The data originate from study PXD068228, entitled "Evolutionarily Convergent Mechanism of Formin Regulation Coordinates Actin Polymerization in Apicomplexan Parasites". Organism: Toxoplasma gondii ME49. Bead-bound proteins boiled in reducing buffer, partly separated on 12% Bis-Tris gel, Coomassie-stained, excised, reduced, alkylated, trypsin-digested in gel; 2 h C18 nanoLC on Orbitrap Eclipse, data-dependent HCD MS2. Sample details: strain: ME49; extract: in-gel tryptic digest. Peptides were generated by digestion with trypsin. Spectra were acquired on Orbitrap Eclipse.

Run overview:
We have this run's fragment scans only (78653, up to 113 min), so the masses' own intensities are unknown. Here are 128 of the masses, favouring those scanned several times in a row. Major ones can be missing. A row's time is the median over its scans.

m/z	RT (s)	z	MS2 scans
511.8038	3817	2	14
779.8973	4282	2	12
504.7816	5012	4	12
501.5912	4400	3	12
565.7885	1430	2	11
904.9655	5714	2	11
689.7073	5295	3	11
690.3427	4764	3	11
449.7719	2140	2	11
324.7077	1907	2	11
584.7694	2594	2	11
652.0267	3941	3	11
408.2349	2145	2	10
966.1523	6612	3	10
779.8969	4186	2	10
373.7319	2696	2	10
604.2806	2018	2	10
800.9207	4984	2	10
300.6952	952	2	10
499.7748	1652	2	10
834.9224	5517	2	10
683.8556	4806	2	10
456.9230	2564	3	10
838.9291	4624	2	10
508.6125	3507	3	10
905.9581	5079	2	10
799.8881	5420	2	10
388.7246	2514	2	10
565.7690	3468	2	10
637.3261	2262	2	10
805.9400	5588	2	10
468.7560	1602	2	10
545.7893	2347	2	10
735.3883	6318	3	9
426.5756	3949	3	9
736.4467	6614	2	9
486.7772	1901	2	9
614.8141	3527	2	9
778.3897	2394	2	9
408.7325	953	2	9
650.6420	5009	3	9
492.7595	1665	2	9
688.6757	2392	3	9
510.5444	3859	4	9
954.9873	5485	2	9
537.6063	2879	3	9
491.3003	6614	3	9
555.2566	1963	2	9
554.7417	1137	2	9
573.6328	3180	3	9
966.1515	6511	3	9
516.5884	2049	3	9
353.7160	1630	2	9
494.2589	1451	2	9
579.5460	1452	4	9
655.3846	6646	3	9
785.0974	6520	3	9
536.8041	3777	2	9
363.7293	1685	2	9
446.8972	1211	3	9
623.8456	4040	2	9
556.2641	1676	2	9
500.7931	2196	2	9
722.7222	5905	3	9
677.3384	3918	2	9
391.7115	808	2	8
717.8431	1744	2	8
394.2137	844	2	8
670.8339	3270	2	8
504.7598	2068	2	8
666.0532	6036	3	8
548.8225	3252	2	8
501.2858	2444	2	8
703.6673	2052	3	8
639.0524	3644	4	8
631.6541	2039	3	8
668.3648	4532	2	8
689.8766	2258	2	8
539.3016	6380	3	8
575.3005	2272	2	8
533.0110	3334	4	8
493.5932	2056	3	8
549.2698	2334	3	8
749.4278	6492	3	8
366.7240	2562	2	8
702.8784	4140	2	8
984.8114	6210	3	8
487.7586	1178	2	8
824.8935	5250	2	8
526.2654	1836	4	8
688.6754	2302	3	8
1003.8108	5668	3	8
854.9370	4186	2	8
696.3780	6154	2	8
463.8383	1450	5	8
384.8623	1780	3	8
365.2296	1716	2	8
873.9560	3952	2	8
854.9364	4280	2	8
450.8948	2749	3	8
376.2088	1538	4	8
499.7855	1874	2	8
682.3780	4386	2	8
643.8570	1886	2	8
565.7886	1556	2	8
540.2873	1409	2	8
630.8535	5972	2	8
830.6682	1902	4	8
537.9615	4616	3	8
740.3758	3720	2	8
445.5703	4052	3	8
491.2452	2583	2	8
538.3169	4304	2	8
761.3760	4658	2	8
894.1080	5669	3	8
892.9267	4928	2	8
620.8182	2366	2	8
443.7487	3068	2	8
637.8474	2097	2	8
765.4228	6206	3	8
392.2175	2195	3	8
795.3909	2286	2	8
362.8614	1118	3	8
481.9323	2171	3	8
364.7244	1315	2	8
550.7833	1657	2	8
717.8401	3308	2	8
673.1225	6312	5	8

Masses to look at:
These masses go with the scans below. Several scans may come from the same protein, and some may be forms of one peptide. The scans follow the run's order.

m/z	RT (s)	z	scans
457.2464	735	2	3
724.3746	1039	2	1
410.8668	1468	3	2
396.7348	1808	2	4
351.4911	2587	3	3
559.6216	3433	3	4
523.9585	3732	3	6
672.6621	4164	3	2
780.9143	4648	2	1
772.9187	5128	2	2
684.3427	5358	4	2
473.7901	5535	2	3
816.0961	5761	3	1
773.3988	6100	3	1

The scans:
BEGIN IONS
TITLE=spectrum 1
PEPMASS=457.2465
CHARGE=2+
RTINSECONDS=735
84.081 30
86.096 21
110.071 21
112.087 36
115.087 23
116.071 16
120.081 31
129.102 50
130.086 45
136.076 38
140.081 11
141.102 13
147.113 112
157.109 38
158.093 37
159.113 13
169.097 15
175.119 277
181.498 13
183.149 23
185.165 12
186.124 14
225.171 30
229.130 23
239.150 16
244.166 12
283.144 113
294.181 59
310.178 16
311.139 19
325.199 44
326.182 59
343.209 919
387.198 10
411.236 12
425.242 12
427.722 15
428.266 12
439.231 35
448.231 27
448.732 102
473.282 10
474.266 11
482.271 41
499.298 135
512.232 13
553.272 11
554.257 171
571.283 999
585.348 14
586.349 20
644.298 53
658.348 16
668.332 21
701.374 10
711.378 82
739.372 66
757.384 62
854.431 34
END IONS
Annotated peaks: 175.119 [y1]; 343.209 [y3]; 644.298 [y6]; 757.384 [y7]; 571.283 [b5]; 668.332 [b6]; 739.372 [b7]; 157.109 [y1-H2O]; 158.093 [y1-NH3]; 229.130 [y2-NH3]; 325.199 [y3-H2O]; 326.182 [y3-NH3]; 439.231 [b4-NH3]; 553.272 [b5-H2O]; 554.257 [b5-NH3]; 711.378 [a7]; 448.732 [p-NH3^2]; 141.102 [int(PA-CO)]; 169.097 [int(PA)]; 86.096 [L/I immonium]; 112.087 [R-NH3 immonium]
First choice: RLGEDPAR 99%
Protein: Nucleoside-triphosphatase 1 (NTP3, Q27893) (or a close relative)

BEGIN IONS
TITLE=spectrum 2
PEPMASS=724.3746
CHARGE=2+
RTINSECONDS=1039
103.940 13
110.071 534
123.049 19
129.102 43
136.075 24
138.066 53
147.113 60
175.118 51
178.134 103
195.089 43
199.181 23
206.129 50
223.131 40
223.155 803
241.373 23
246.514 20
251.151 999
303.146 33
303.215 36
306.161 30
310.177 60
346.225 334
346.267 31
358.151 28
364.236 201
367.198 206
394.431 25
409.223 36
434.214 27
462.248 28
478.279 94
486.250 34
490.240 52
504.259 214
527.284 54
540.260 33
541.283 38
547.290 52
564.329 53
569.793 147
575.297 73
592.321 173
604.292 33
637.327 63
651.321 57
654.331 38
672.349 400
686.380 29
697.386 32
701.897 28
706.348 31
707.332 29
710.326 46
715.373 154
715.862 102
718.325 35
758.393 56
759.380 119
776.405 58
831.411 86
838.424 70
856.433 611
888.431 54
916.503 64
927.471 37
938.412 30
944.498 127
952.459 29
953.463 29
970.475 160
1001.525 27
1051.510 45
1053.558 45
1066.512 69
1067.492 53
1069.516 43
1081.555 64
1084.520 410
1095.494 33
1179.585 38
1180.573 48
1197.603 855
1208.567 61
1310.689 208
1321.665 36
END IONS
Annotated peaks: 147.113 [y1]; 310.177 [y2]; 367.198 [y3]; 504.259 [y4]; 575.297 [y5]; 672.349 [y6]; 759.380 [y7]; 856.433 [y8]; 970.475 [y9]; 1084.520 [y10]; 1197.603 [y11]; 1310.689 [y12]; 251.151 [b2]; 364.236 [b3]; 478.279 [b4]; 592.321 [b5]; 776.405 [b7]; 944.498 [b9]; 1081.555 [b10]; 541.283 [b10^2]; 569.793 [b11^2]; 651.321 [b12^2]; 129.102 [y1-H2O]; 486.250 [y4-H2O]; 838.424 [y8-H2O]; 952.459 [y9-H2O]; 1066.512 [y10-H2O]; 1067.492 [y10-NH3]; 1179.585 [y11-H2O]; 1180.573 [y11-NH3]; 346.225 [b3-H2O]; 758.393 [b7-H2O]; 927.471 [b9-NH3]; 223.155 [a2]; 564.329 [a5]; 916.503 [a9]; 1053.558 [a10]; 715.373 [p-H2O^2]; 715.862 [p-NH3^2]; 195.089 [int(HG)]; 358.151 [int(HGY)]; 490.240 [int(PSPAH)]; 110.071 [H immonium]; 136.075 [Y immonium]; 953.463 [y9-H2O+i]
First choice: HLINNPSPAHGYK 99%
Protein: Nucleoside-triphosphatase 1 (NTP3, Q27893) (or a close relative)

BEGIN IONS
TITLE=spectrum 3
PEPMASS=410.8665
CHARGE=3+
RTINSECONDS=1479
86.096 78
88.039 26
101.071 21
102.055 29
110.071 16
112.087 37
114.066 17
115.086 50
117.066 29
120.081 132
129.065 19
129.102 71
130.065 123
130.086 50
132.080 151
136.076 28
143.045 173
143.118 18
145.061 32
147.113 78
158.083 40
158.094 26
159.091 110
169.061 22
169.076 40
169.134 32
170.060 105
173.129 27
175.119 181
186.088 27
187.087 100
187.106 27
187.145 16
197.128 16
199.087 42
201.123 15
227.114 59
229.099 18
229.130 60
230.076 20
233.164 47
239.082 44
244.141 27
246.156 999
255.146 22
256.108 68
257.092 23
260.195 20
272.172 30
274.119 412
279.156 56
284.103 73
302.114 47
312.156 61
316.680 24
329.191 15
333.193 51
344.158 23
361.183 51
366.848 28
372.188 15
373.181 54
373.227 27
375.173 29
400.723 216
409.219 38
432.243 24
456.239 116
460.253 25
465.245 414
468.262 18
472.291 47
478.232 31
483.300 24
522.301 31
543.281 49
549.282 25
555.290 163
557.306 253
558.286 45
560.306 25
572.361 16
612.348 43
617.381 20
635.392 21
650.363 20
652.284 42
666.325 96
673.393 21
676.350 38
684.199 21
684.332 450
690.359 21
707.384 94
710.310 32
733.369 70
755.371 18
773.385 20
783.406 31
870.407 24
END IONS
Annotated peaks: 175.119 [y1]; 246.156 [y2]; 361.183 [y3]; 460.253 [y4]; 557.306 [y5]; 279.156 [y5^2]; 400.723 [y7^2]; 465.245 [y8^2]; 558.286 [y9^2]; 302.114 [b2]; 870.407 [b7]; 158.094 [y1-NH3]; 229.130 [y2-NH3]; 344.158 [y3-NH3]; 783.406 [y7-NH3]; 456.239 [y8-H2O^2]; 549.282 [y9-H2O^2]; 284.103 [b2-H2O]; 88.039 [a1]; 274.119 [a2]; 169.134 [int(PV-CO)]; 197.128 [int(PV)]; 244.141 [int(SR)]; 312.156 [int(PVD)]; 373.181 [int(ESR)]; 102.055 [E immonium]; 112.087 [R-NH3 immonium]; 159.091 [W immonium]
First choice: DWESRPVDAR 99%
Protein: Nucleoside-triphosphatase 1 (NTP3, Q27893) (or a close relative)

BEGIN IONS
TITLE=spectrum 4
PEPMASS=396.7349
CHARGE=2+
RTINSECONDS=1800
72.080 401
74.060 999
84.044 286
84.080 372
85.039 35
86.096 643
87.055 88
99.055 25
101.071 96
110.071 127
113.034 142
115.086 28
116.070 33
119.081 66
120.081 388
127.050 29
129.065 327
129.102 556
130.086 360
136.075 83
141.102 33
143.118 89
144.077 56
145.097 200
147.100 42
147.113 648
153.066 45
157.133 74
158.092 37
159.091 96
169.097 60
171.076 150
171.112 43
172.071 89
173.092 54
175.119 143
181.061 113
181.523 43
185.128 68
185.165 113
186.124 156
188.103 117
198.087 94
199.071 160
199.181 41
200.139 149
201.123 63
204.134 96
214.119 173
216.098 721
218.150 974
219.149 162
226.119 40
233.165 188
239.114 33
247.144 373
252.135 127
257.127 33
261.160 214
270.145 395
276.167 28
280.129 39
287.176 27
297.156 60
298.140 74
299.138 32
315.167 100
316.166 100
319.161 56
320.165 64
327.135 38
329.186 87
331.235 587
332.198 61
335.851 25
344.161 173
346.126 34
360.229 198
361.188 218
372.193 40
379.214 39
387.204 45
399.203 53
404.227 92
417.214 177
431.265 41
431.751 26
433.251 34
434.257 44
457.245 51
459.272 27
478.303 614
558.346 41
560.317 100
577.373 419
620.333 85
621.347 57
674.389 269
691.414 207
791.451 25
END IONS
Annotated peaks: 147.113 [y1]; 218.150 [y2]; 331.235 [y3]; 478.303 [y4]; 577.373 [y5]; 691.414 [y6]; 216.098 [b2]; 315.167 [b3]; 129.102 [y1-H2O]; 130.086 [y1-NH3]; 200.139 [y2-H2O]; 201.123 [y2-NH3]; 674.389 [y6-NH3]; 198.087 [b2-H2O]; 199.071 [b2-NH3]; 297.156 [b3-H2O]; 298.140 [b3-NH3]; 74.060 [a1]; 188.103 [a2]; 157.133 [int(LA-CO)]; 185.128 [int(LA)]; 186.124 [int(NV-CO)]; 214.119 [int(NV)]; 219.149 [int(VF-CO)]; 233.165 [int(FL-CO)]; 247.144 [int(VF)]; 261.160 [int(FL)]; 332.198 [int(FLA)]; 360.229 [int(VFL)]; 361.188 [int(NVF)]; 431.265 [int(VFLA)]; 72.080 [V immonium]; 84.080 [K-NH3 immonium]; 86.096 [L/I immonium]; 87.055 [N immonium]; 120.081 [F immonium]
First choice: TNVFLAK 99%
Protein: Nucleoside-triphosphatase 1 (NTP3, Q27893) (or a close relative)

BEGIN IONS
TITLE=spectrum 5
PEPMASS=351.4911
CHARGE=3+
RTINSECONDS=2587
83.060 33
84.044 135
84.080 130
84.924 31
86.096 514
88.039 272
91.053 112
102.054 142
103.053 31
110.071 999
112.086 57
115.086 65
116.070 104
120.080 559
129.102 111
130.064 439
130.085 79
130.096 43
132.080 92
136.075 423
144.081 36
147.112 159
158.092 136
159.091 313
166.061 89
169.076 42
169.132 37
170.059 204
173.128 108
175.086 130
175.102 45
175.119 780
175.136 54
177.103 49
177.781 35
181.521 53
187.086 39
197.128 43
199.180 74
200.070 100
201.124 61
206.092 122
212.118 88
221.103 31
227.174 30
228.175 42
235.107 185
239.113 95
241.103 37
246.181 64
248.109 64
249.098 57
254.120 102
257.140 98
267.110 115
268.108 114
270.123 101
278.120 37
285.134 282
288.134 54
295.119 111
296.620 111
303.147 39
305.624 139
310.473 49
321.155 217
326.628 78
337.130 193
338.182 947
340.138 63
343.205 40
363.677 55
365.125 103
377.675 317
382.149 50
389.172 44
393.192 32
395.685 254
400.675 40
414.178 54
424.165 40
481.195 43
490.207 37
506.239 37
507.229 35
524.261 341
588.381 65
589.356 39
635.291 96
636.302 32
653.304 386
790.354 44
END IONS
Annotated peaks: 175.119 [y1]; 338.182 [y2]; 524.261 [y3]; 653.304 [y4]; 395.685 [y5^2]; 158.092 [y1-NH3]; 321.155 [y2-NH3]; 507.229 [y3-NH3]; 254.120 [y3-NH3^2]; 635.291 [y4-H2O]; 382.149 [b3-H2O]; 88.039 [a1]; 235.107 [a2]; 239.113 [int(HE-CO)]; 249.098 [int(HE-H2O)]; 257.140 [int(FH-CO)]; 267.110 [int(HE)]; 285.134 [int(FH)]; 414.178 [int(FHE)]; 84.044 [E-H2O immonium]; 102.054 [E immonium]; 110.071 [H immonium]; 112.086 [R-NH3 immonium]; 120.080 [F immonium]; 136.075 [Y immonium]; 159.091 [W immonium]
First choice: DFHEWYR 99%
Protein: Nucleoside-triphosphatase 1 (NTP3, Q27893) (or a close relative)

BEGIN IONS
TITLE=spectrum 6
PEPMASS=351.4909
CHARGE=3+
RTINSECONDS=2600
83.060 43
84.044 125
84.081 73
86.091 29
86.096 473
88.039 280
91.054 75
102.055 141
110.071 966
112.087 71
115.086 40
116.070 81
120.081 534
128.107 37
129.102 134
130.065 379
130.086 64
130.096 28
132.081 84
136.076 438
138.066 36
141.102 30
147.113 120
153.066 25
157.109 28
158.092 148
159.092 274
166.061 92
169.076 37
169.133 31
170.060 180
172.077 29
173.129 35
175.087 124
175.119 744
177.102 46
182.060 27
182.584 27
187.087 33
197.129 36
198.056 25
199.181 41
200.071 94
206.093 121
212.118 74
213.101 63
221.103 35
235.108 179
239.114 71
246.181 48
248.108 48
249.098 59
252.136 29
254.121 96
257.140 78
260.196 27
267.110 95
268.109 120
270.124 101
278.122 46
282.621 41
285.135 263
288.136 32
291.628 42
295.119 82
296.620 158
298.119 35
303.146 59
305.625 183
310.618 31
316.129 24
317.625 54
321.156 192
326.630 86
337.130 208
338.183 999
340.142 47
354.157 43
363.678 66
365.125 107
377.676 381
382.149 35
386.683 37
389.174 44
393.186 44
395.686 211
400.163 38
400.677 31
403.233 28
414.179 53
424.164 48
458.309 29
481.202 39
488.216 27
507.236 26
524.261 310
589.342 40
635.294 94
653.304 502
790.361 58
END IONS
Same precursor as scan 5 and at about the same time. Shared peaks include scan 5's y1, y2, y3, y4 and y5^2.
Annotated peaks: 175.119 [y1]; 338.183 [y2]; 524.261 [y3]; 653.304 [y4]; 790.361 [y5]; 395.686 [y5^2]; 400.163 [b3]; 157.109 [y1-H2O]; 158.092 [y1-NH3]; 321.156 [y2-NH3]; 507.236 [y3-NH3]; 254.121 [y3-NH3^2]; 635.294 [y4-H2O]; 386.683 [y5-H2O^2]; 382.149 [b3-H2O]; 88.039 [a1]; 235.108 [a2]; 239.114 [int(HE-CO)]; 249.098 [int(HE-H2O)]; 257.140 [int(FH-CO)]; 267.110 [int(HE)]; 285.135 [int(FH)]; 288.136 [int(EW-CO)]; 298.119 [int(EW-H2O)]; 316.129 [int(EW)]; 414.179 [int(FHE)]; 84.044 [E-H2O immonium]; 102.055 [E immonium]; 110.071 [H immonium]; 112.087 [R-NH3 immonium]; 120.081 [F immonium]; 136.076 [Y immonium]; 159.092 [W immonium]
First choice: DFHEWYR 99%
Protein: Nucleoside-triphosphatase 1 (NTP3, Q27893) (or a close relative)

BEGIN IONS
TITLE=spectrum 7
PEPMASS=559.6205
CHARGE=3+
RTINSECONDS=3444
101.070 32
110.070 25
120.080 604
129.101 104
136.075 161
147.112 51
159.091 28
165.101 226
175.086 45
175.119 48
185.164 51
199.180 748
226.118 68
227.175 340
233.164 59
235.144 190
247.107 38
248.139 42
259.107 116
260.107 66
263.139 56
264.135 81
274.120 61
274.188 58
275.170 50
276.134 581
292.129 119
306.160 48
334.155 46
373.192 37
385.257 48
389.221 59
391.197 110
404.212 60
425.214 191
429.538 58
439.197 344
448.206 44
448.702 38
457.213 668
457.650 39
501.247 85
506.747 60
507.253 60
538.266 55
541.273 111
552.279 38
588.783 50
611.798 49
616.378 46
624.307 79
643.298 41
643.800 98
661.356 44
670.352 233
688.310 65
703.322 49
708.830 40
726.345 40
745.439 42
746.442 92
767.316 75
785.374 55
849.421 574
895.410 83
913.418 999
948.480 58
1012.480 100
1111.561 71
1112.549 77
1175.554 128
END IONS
Annotated peaks: 147.112 [y1]; 275.170 [y3]; 404.212 [y4]; 541.273 [y5]; 688.310 [y6]; 913.418 [y8]; 457.213 [y8^2]; 1012.480 [y9]; 506.747 [y9^2]; 1175.554 [y10]; 227.175 [b2]; 129.101 [y1-H2O]; 624.307 [y6-CH4SO]; 849.421 [y8-CH4SO]; 895.410 [y8-H2O]; 425.214 [y8-CH4SO^2]; 448.206 [y8-H2O^2]; 448.702 [y8-NH3^2]; 643.298 [y11-H2O^2]; 643.800 [y11-NH3^2]; 199.180 [a2]; 226.118 [int(PQ)]; 235.144 [int(YV-CO)]; 248.139 [int(FQ-CO)]; 263.139 [int(YV)]; 264.135 [int(QY-CO)]; 276.134 [int(FQ)]; 292.129 [int(QY)]; 391.197 [int(QYV)]; 439.197 [int(FQY)]; 538.266 [int(FQYV)]; 552.279 [int(LFQY)]; 101.070 [Q immonium]; 110.070 [H immonium]; 120.080 [F immonium]; 136.075 [Y immonium]; 507.253 [y9^2+i]
First choice: LLFQYVPQM[Oxidation]HEGAK 99%
Protein: Nucleoside-triphosphatase 1 (NTP3, Q27893) (or a close relative)
Probably co-isolated: MGAIQVTALGR/2 at m/z 558.81, with 175.119 [y1]; 260.107 [b3]; 373.192 [b4]; 501.247 [b5]; 616.378 [y6]

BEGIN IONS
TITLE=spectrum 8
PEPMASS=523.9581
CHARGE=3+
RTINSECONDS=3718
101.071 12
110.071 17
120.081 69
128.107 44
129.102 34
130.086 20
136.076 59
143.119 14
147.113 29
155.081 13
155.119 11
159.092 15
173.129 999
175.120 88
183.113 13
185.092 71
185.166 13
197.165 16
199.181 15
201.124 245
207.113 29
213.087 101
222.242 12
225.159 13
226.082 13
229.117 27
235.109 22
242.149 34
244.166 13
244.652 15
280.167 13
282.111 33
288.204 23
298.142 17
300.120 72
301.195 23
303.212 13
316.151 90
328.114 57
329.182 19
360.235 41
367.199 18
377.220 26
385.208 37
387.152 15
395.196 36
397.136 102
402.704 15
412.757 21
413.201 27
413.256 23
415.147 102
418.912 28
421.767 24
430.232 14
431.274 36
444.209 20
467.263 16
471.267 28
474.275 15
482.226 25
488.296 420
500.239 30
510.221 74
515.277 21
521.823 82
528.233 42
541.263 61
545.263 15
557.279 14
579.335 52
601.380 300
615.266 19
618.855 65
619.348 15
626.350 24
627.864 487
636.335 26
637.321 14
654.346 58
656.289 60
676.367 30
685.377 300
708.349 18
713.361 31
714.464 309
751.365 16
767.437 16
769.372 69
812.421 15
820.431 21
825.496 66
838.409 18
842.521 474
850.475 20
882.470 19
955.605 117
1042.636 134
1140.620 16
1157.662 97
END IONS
Annotated peaks: 175.120 [y1]; 303.212 [y2]; 360.235 [y3]; 431.274 [y4]; 488.296 [y5]; 244.652 [y5^2]; 601.380 [y6]; 301.195 [y6^2]; 714.464 [y7]; 842.521 [y8]; 421.767 [y8^2]; 955.605 [y9]; 1042.636 [y10]; 521.823 [y10^2]; 1157.662 [y11]; 579.335 [y11^2]; 627.864 [y12^2]; 418.912 [y12^3]; 685.377 [y13^2]; 201.124 [b2]; 316.151 [b3]; 413.201 [b4]; 528.233 [b5]; 615.266 [b6]; 471.267 [y5-NH3]; 825.496 [y8-NH3]; 413.256 [y8-NH3^2]; 618.855 [y12-H2O^2]; 619.348 [y12-NH3^2]; 676.367 [y13-H2O^2]; 183.113 [b2-H2O]; 298.142 [b3-H2O]; 395.196 [b4-H2O]; 510.221 [b5-H2O]; 173.129 [a2]; 385.208 [a4]; 500.239 [a5]; 185.092 [int(DP-CO)]; 213.087 [int(DP)]; 229.117 [int(ID)]; 242.149 [int(IQ)]; 282.111 [int(PDS-H2O)]; 300.120 [int(PDS)]; 328.114 [int(DPD)]; 329.182 [int(SIQ)]; 415.147 [int(DPDS)]; 444.209 [int(DSIQ)]; 541.263 [int(PDSIQ)]; 654.346 [int(PDSIQL)]; 101.071 [Q immonium]
First choice: SIDPDSIQLIGAGKR 99%
Protein: Nucleoside-triphosphatase 1 (NTP3, Q27893)

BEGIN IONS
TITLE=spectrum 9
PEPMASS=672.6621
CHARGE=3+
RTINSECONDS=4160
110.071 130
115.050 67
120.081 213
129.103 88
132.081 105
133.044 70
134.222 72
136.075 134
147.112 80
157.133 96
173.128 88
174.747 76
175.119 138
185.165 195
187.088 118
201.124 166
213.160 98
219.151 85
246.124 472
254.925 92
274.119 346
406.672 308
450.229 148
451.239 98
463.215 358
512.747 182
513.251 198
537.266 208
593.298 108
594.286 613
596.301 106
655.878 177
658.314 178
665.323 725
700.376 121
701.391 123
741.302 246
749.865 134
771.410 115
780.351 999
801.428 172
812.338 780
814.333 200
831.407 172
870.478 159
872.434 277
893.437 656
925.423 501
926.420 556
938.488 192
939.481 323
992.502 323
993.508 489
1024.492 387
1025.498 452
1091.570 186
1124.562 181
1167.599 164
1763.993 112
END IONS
Annotated peaks: 175.119 [y1]; 450.229 [y4]; 537.266 [y5]; 594.286 [y6]; 665.323 [y7]; 780.351 [y8]; 893.437 [y9]; 992.502 [y10]; 1091.570 [y11]; 741.302 [b6]; 812.338 [b7]; 406.672 [b7^2]; 925.423 [b8]; 463.215 [b8^2]; 1024.492 [b9]; 512.747 [b9^2]; 133.044 [a1]; 173.128 [int(SL-CO)]; 185.165 [int(LV-CO)]; 201.124 [int(SL)]; 213.160 [int(LV)]; 110.071 [H immonium]; 513.251 [b9^2+i]; 926.420 [b8+i]; 1025.498 [b9+i]
First choice: C[Carbamidomethyl]HDSLQALVVIDAGSSSTR 90%
Protein: Nucleoside-triphosphatase 1 (NTP3, Q27893) (or a close relative)

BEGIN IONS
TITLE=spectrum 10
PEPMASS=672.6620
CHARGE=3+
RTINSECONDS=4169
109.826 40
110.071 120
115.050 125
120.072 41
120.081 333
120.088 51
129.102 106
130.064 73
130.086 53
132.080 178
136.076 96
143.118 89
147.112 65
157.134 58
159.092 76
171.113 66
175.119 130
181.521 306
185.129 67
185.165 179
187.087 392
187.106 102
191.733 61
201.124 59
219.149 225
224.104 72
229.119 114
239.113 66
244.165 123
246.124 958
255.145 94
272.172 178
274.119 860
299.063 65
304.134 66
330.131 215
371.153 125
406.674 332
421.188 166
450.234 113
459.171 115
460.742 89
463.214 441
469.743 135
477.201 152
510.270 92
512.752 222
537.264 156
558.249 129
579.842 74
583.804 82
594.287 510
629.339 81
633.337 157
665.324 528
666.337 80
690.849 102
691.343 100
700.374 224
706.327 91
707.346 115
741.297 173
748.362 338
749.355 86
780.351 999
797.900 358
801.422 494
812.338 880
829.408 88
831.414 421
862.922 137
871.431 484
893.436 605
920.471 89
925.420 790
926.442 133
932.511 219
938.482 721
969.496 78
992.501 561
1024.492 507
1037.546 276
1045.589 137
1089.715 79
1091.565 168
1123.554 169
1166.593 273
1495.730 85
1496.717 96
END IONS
Same precursor as scan 9 and at about the same time. The peaks in common include that scan's y4, y5, y6, y7, y8, y9, y10 and y11.
Annotated peaks: 175.119 [y1]; 450.234 [y4]; 537.264 [y5]; 594.287 [y6]; 665.324 [y7]; 780.351 [y8]; 893.436 [y9]; 992.501 [y10]; 1091.565 [y11]; 741.297 [b6]; 371.153 [b6^2]; 812.338 [b7]; 406.674 [b7^2]; 925.420 [b8]; 463.214 [b8^2]; 1024.492 [b9]; 512.752 [b9^2]; 1123.554 [b10]; 629.339 [y13-H2O^2]; 110.071 [H immonium]
First choice: C[Carbamidomethyl]HDSLQALVVIDAGSSSTR 90%
Protein: Nucleoside-triphosphatase 1 (NTP3, Q27893) (or a close relative)

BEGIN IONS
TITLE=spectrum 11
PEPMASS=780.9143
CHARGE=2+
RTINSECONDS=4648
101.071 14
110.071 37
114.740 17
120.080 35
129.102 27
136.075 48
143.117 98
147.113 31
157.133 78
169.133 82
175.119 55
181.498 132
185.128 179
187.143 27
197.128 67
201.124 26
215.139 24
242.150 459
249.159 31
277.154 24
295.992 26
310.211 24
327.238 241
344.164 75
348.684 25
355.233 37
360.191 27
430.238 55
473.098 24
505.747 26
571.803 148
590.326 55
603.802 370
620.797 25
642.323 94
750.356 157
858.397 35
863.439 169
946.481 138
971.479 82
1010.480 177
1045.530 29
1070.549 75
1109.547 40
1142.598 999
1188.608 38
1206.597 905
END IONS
Annotated peaks: 175.119 [y1]; 590.326 [y6]; 750.356 [y7]; 863.439 [y8]; 1010.480 [y9]; 505.747 [y9^2]; 1109.547 [y10]; 1206.597 [y11]; 603.802 [y11^2]; 185.128 [b2]; 242.150 [b3]; 355.233 [b4]; 946.481 [y9-CH4SO]; 1142.598 [y11-CH4SO]; 571.803 [y11-CH4SO^2]; 157.133 [a2]; 327.238 [a4]; 169.133 [int(PV-CO)]; 197.128 [int(PV)]; 310.211 [int(IPV)]; 344.164 [int(PVM[Oxidation])]
First choice: ALGIPVM[Oxidation]LC[Carbamidomethyl]STAGVR 99%
Protein: Nucleoside-triphosphatase 1 (NTP3, Q27893) (or a close relative)

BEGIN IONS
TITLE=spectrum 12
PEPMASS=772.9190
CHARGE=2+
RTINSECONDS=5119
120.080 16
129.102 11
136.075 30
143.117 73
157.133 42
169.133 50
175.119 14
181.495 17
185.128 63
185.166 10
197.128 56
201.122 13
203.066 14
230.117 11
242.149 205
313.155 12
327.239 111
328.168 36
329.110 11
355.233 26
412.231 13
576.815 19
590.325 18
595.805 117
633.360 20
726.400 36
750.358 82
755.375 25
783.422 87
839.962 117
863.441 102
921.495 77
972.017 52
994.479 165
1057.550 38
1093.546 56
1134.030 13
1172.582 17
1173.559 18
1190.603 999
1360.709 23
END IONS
Compared with scan 11, the neutral mass is about 15.99 Da lighter. The peaks in common include that scan's b2, b3, b4, y1, y6, y7 and y8. Shifted by that mass, divided by the ion's charge: scan 11's y9 to 994.479, y10 to 1093.546, y11 to 1190.603, y11^2 to 595.805.
Annotated peaks: 175.119 [y1]; 590.325 [y6]; 750.358 [y7]; 863.441 [y8]; 994.479 [y9]; 1093.546 [y10]; 1190.603 [y11]; 595.805 [y11^2]; 1360.709 [y13]; 185.128 [b2]; 242.149 [b3]; 355.233 [b4]; 1172.582 [y11-H2O]; 157.133 [a2]; 327.239 [a4]; 169.133 [int(PV-CO)]; 197.128 [int(PV)]; 328.168 [int(PVM)]
First choice: ALGIPVMLC[Carbamidomethyl]STAGVR 99%
Protein: Nucleoside-triphosphatase 1 (NTP3, Q27893) (or a close relative)

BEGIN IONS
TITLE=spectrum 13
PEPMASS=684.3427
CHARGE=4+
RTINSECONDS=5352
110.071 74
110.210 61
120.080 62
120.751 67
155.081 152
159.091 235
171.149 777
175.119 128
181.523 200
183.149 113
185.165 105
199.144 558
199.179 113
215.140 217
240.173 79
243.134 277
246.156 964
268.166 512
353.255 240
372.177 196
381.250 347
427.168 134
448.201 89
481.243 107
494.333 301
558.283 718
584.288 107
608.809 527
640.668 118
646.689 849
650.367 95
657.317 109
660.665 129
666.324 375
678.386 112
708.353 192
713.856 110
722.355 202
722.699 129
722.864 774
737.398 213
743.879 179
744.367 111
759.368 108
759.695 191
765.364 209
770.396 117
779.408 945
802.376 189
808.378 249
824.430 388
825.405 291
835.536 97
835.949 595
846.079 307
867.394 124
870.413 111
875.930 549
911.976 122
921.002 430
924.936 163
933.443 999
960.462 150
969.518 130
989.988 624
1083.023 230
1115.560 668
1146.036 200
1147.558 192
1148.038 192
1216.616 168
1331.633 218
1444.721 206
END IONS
Against scan 3, this peptide measures about 1503.76 Da heavier. Shared peaks include scan 3's y1, y2 and y9^2.
Annotated peaks: 175.119 [y1]; 246.156 [y2]; 1115.560 [y9]; 558.283 [y9^2]; 708.353 [y12^2]; 743.879 [y13^2]; 825.405 [y14^2]; 875.930 [y15^2]; 584.288 [y15^3]; 933.443 [y16^2]; 989.988 [y17^2]; 1083.023 [y18^2]; 722.355 [y18^3]; 1147.558 [y19^2]; 765.364 [y19^3]; 808.378 [y20^3]; 846.079 [y21^3]; 199.144 [b2]; 924.936 [y16-NH3^2]; 744.367 [b13-NH3^2]; 171.149 [a2]; 215.140 [int(LE-CO)]; 243.134 [int(LE)]; 372.177 [int(LEE)]; 159.091 [W immonium]
First choice: VVLEEWLDTYAGKDWESRPVDAR 99%
Protein: Nucleoside-triphosphatase 1 (NTP3, Q27893) (or a close relative)
Probably co-isolated: LPGLLIIDTPGHSSFTNLR/3 at m/z 684.38, with 268.166 [b3]; 381.250 [b4]; 494.333 [b5]; 650.367 [y5]; 737.398 [y6]; 824.430 [y7]; 1331.633 [y12]; 1444.721 [y13]

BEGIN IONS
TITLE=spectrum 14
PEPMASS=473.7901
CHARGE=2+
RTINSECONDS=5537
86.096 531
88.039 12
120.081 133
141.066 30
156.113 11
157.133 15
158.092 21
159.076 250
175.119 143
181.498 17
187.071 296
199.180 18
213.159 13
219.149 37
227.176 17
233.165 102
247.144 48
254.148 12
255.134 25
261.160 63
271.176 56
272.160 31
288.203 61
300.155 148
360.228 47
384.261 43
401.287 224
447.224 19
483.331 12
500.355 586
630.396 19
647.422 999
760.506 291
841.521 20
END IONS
Annotated peaks: 175.119 [y1]; 288.203 [y2]; 401.287 [y3]; 500.355 [y4]; 647.422 [y5]; 760.506 [y6]; 187.071 [b2]; 300.155 [b3]; 447.224 [b4]; 158.092 [y1-NH3]; 271.176 [y2-NH3]; 384.261 [y3-NH3]; 483.331 [y4-NH3]; 630.396 [y5-NH3]; 88.039 [a1]; 159.076 [a2]; 272.160 [a3]; 199.180 [int(LL-CO)]; 213.159 [int(VL)]; 219.149 [int(FV-CO)]; 227.176 [int(LL)]; 233.165 [int(LF-CO)]; 247.144 [int(FV)]; 261.160 [int(LF)]; 360.228 [int(LFV)]; 86.096 [L/I immonium]; 120.081 [F immonium]
First choice: DALFVLLR 99%
Protein: Nucleoside-triphosphatase 1 (NTP3, Q27893) (or a close relative)

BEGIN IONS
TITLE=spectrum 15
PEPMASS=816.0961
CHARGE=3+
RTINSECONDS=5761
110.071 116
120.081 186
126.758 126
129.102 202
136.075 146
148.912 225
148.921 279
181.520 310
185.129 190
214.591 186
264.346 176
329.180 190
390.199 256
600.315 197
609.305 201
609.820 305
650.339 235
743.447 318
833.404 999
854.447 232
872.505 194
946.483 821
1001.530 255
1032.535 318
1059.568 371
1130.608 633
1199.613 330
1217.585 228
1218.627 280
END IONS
Annotated peaks: 390.199 [y3]; 833.404 [y7]; 946.483 [y8]; 1059.568 [y9]; 1130.608 [y10]; 743.447 [b6]; 872.505 [b7]; 1001.530 [b8]; 1217.585 [b10]; 609.305 [b10^2]; 129.102 [y1-H2O]; 1199.613 [b10-H2O]; 650.339 [b11-NH3^2]; 185.129 [int(AI)]; 329.180 [int(SQL)]
First choice: KLM[Oxidation]QLLEEDTVAILDSQLNEK 90%
Protein: Nucleoside-triphosphatase 1 (NTP3, Q27893)

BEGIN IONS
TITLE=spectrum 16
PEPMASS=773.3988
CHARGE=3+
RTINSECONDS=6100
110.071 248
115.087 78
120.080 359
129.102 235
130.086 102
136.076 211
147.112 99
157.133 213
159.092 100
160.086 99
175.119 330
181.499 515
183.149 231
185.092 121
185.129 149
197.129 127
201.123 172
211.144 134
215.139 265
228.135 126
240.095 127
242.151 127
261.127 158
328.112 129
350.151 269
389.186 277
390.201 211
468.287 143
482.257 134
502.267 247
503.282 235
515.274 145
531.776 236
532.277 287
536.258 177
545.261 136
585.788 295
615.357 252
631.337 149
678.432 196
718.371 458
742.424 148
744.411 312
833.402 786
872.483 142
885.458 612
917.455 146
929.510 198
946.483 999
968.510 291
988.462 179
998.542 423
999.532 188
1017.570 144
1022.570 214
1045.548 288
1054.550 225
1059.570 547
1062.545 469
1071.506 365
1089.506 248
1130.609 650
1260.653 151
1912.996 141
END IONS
Against scan 15, the neutral mass is about 128.09 Da lighter. Shared peaks include scan 15's y3, y7, y8, y9 and y10. Shifted by that mass: scan 15's b6 to 615.357 (b5 here), b10 to 1089.506 (b9 here).
Annotated peaks: 147.112 [y1]; 390.201 [y3]; 503.282 [y4]; 631.337 [y5]; 718.371 [y6]; 833.402 [y7]; 946.483 [y8]; 1059.570 [y9]; 1130.609 [y10]; 261.127 [b2]; 389.186 [b3]; 502.267 [b4]; 615.357 [b5]; 988.462 [b8]; 1089.506 [b9]; 129.102 [y1-H2O]; 130.086 [y1-NH3]; 1912.996 [y17-NH3]; 197.129 [b2-CH4SO]; 1071.506 [b9-H2O]
First choice: LM[Oxidation]QLLEEDTVAILDSQLNEK 99%
Protein: Nucleoside-triphosphatase 1 (NTP3, Q27893)

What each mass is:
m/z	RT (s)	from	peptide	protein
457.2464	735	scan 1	RLGEDPAR	NTP3 (or a close relative)
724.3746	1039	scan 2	HLINNPSPAHGYK	NTP3 (or a close relative)
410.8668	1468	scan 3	DWESRPVDAR	NTP3 (or a close relative)
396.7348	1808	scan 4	TNVFLAK	NTP3 (or a close relative)
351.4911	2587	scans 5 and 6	DFHEWYR	NTP3 (or a close relative)
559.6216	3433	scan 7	LLFQYVPQM[Oxidation]HEGAK	NTP3 (or a close relative)
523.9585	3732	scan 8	SIDPDSIQLIGAGKR	NTP3
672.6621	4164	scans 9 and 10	C[Carbamidomethyl]HDSLQALVVIDAGSSSTR	NTP3 (or a close relative)
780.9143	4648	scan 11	ALGIPVM[Oxidation]LC[Carbamidomethyl]STAGVR	NTP3 (or a close relative)
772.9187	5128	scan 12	ALGIPVMLC[Carbamidomethyl]STAGVR	NTP3 (or a close relative)
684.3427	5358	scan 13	VVLEEWLDTYAGKDWESRPVDAR	NTP3 (or a close relative)
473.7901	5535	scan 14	DALFVLLR	NTP3 (or a close relative)
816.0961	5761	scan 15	KLM[Oxidation]QLLEEDTVAILDSQLNEK	NTP3
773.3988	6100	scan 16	LM[Oxidation]QLLEEDTVAILDSQLNEK	NTP3

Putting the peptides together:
- Scans 1, 2, 3, 4, 5, 6, 7, 8, 9, 10, 11, 12, 13, 14, 15 and 16: 13 peptides of Nucleoside-triphosphatase 1 (NTP3, Q27893). These scans cover residues 59-84, 94-108, 114-171, 178-220 and 250-257 of its 628 residues. 10 of the peptides could also come from a close relative.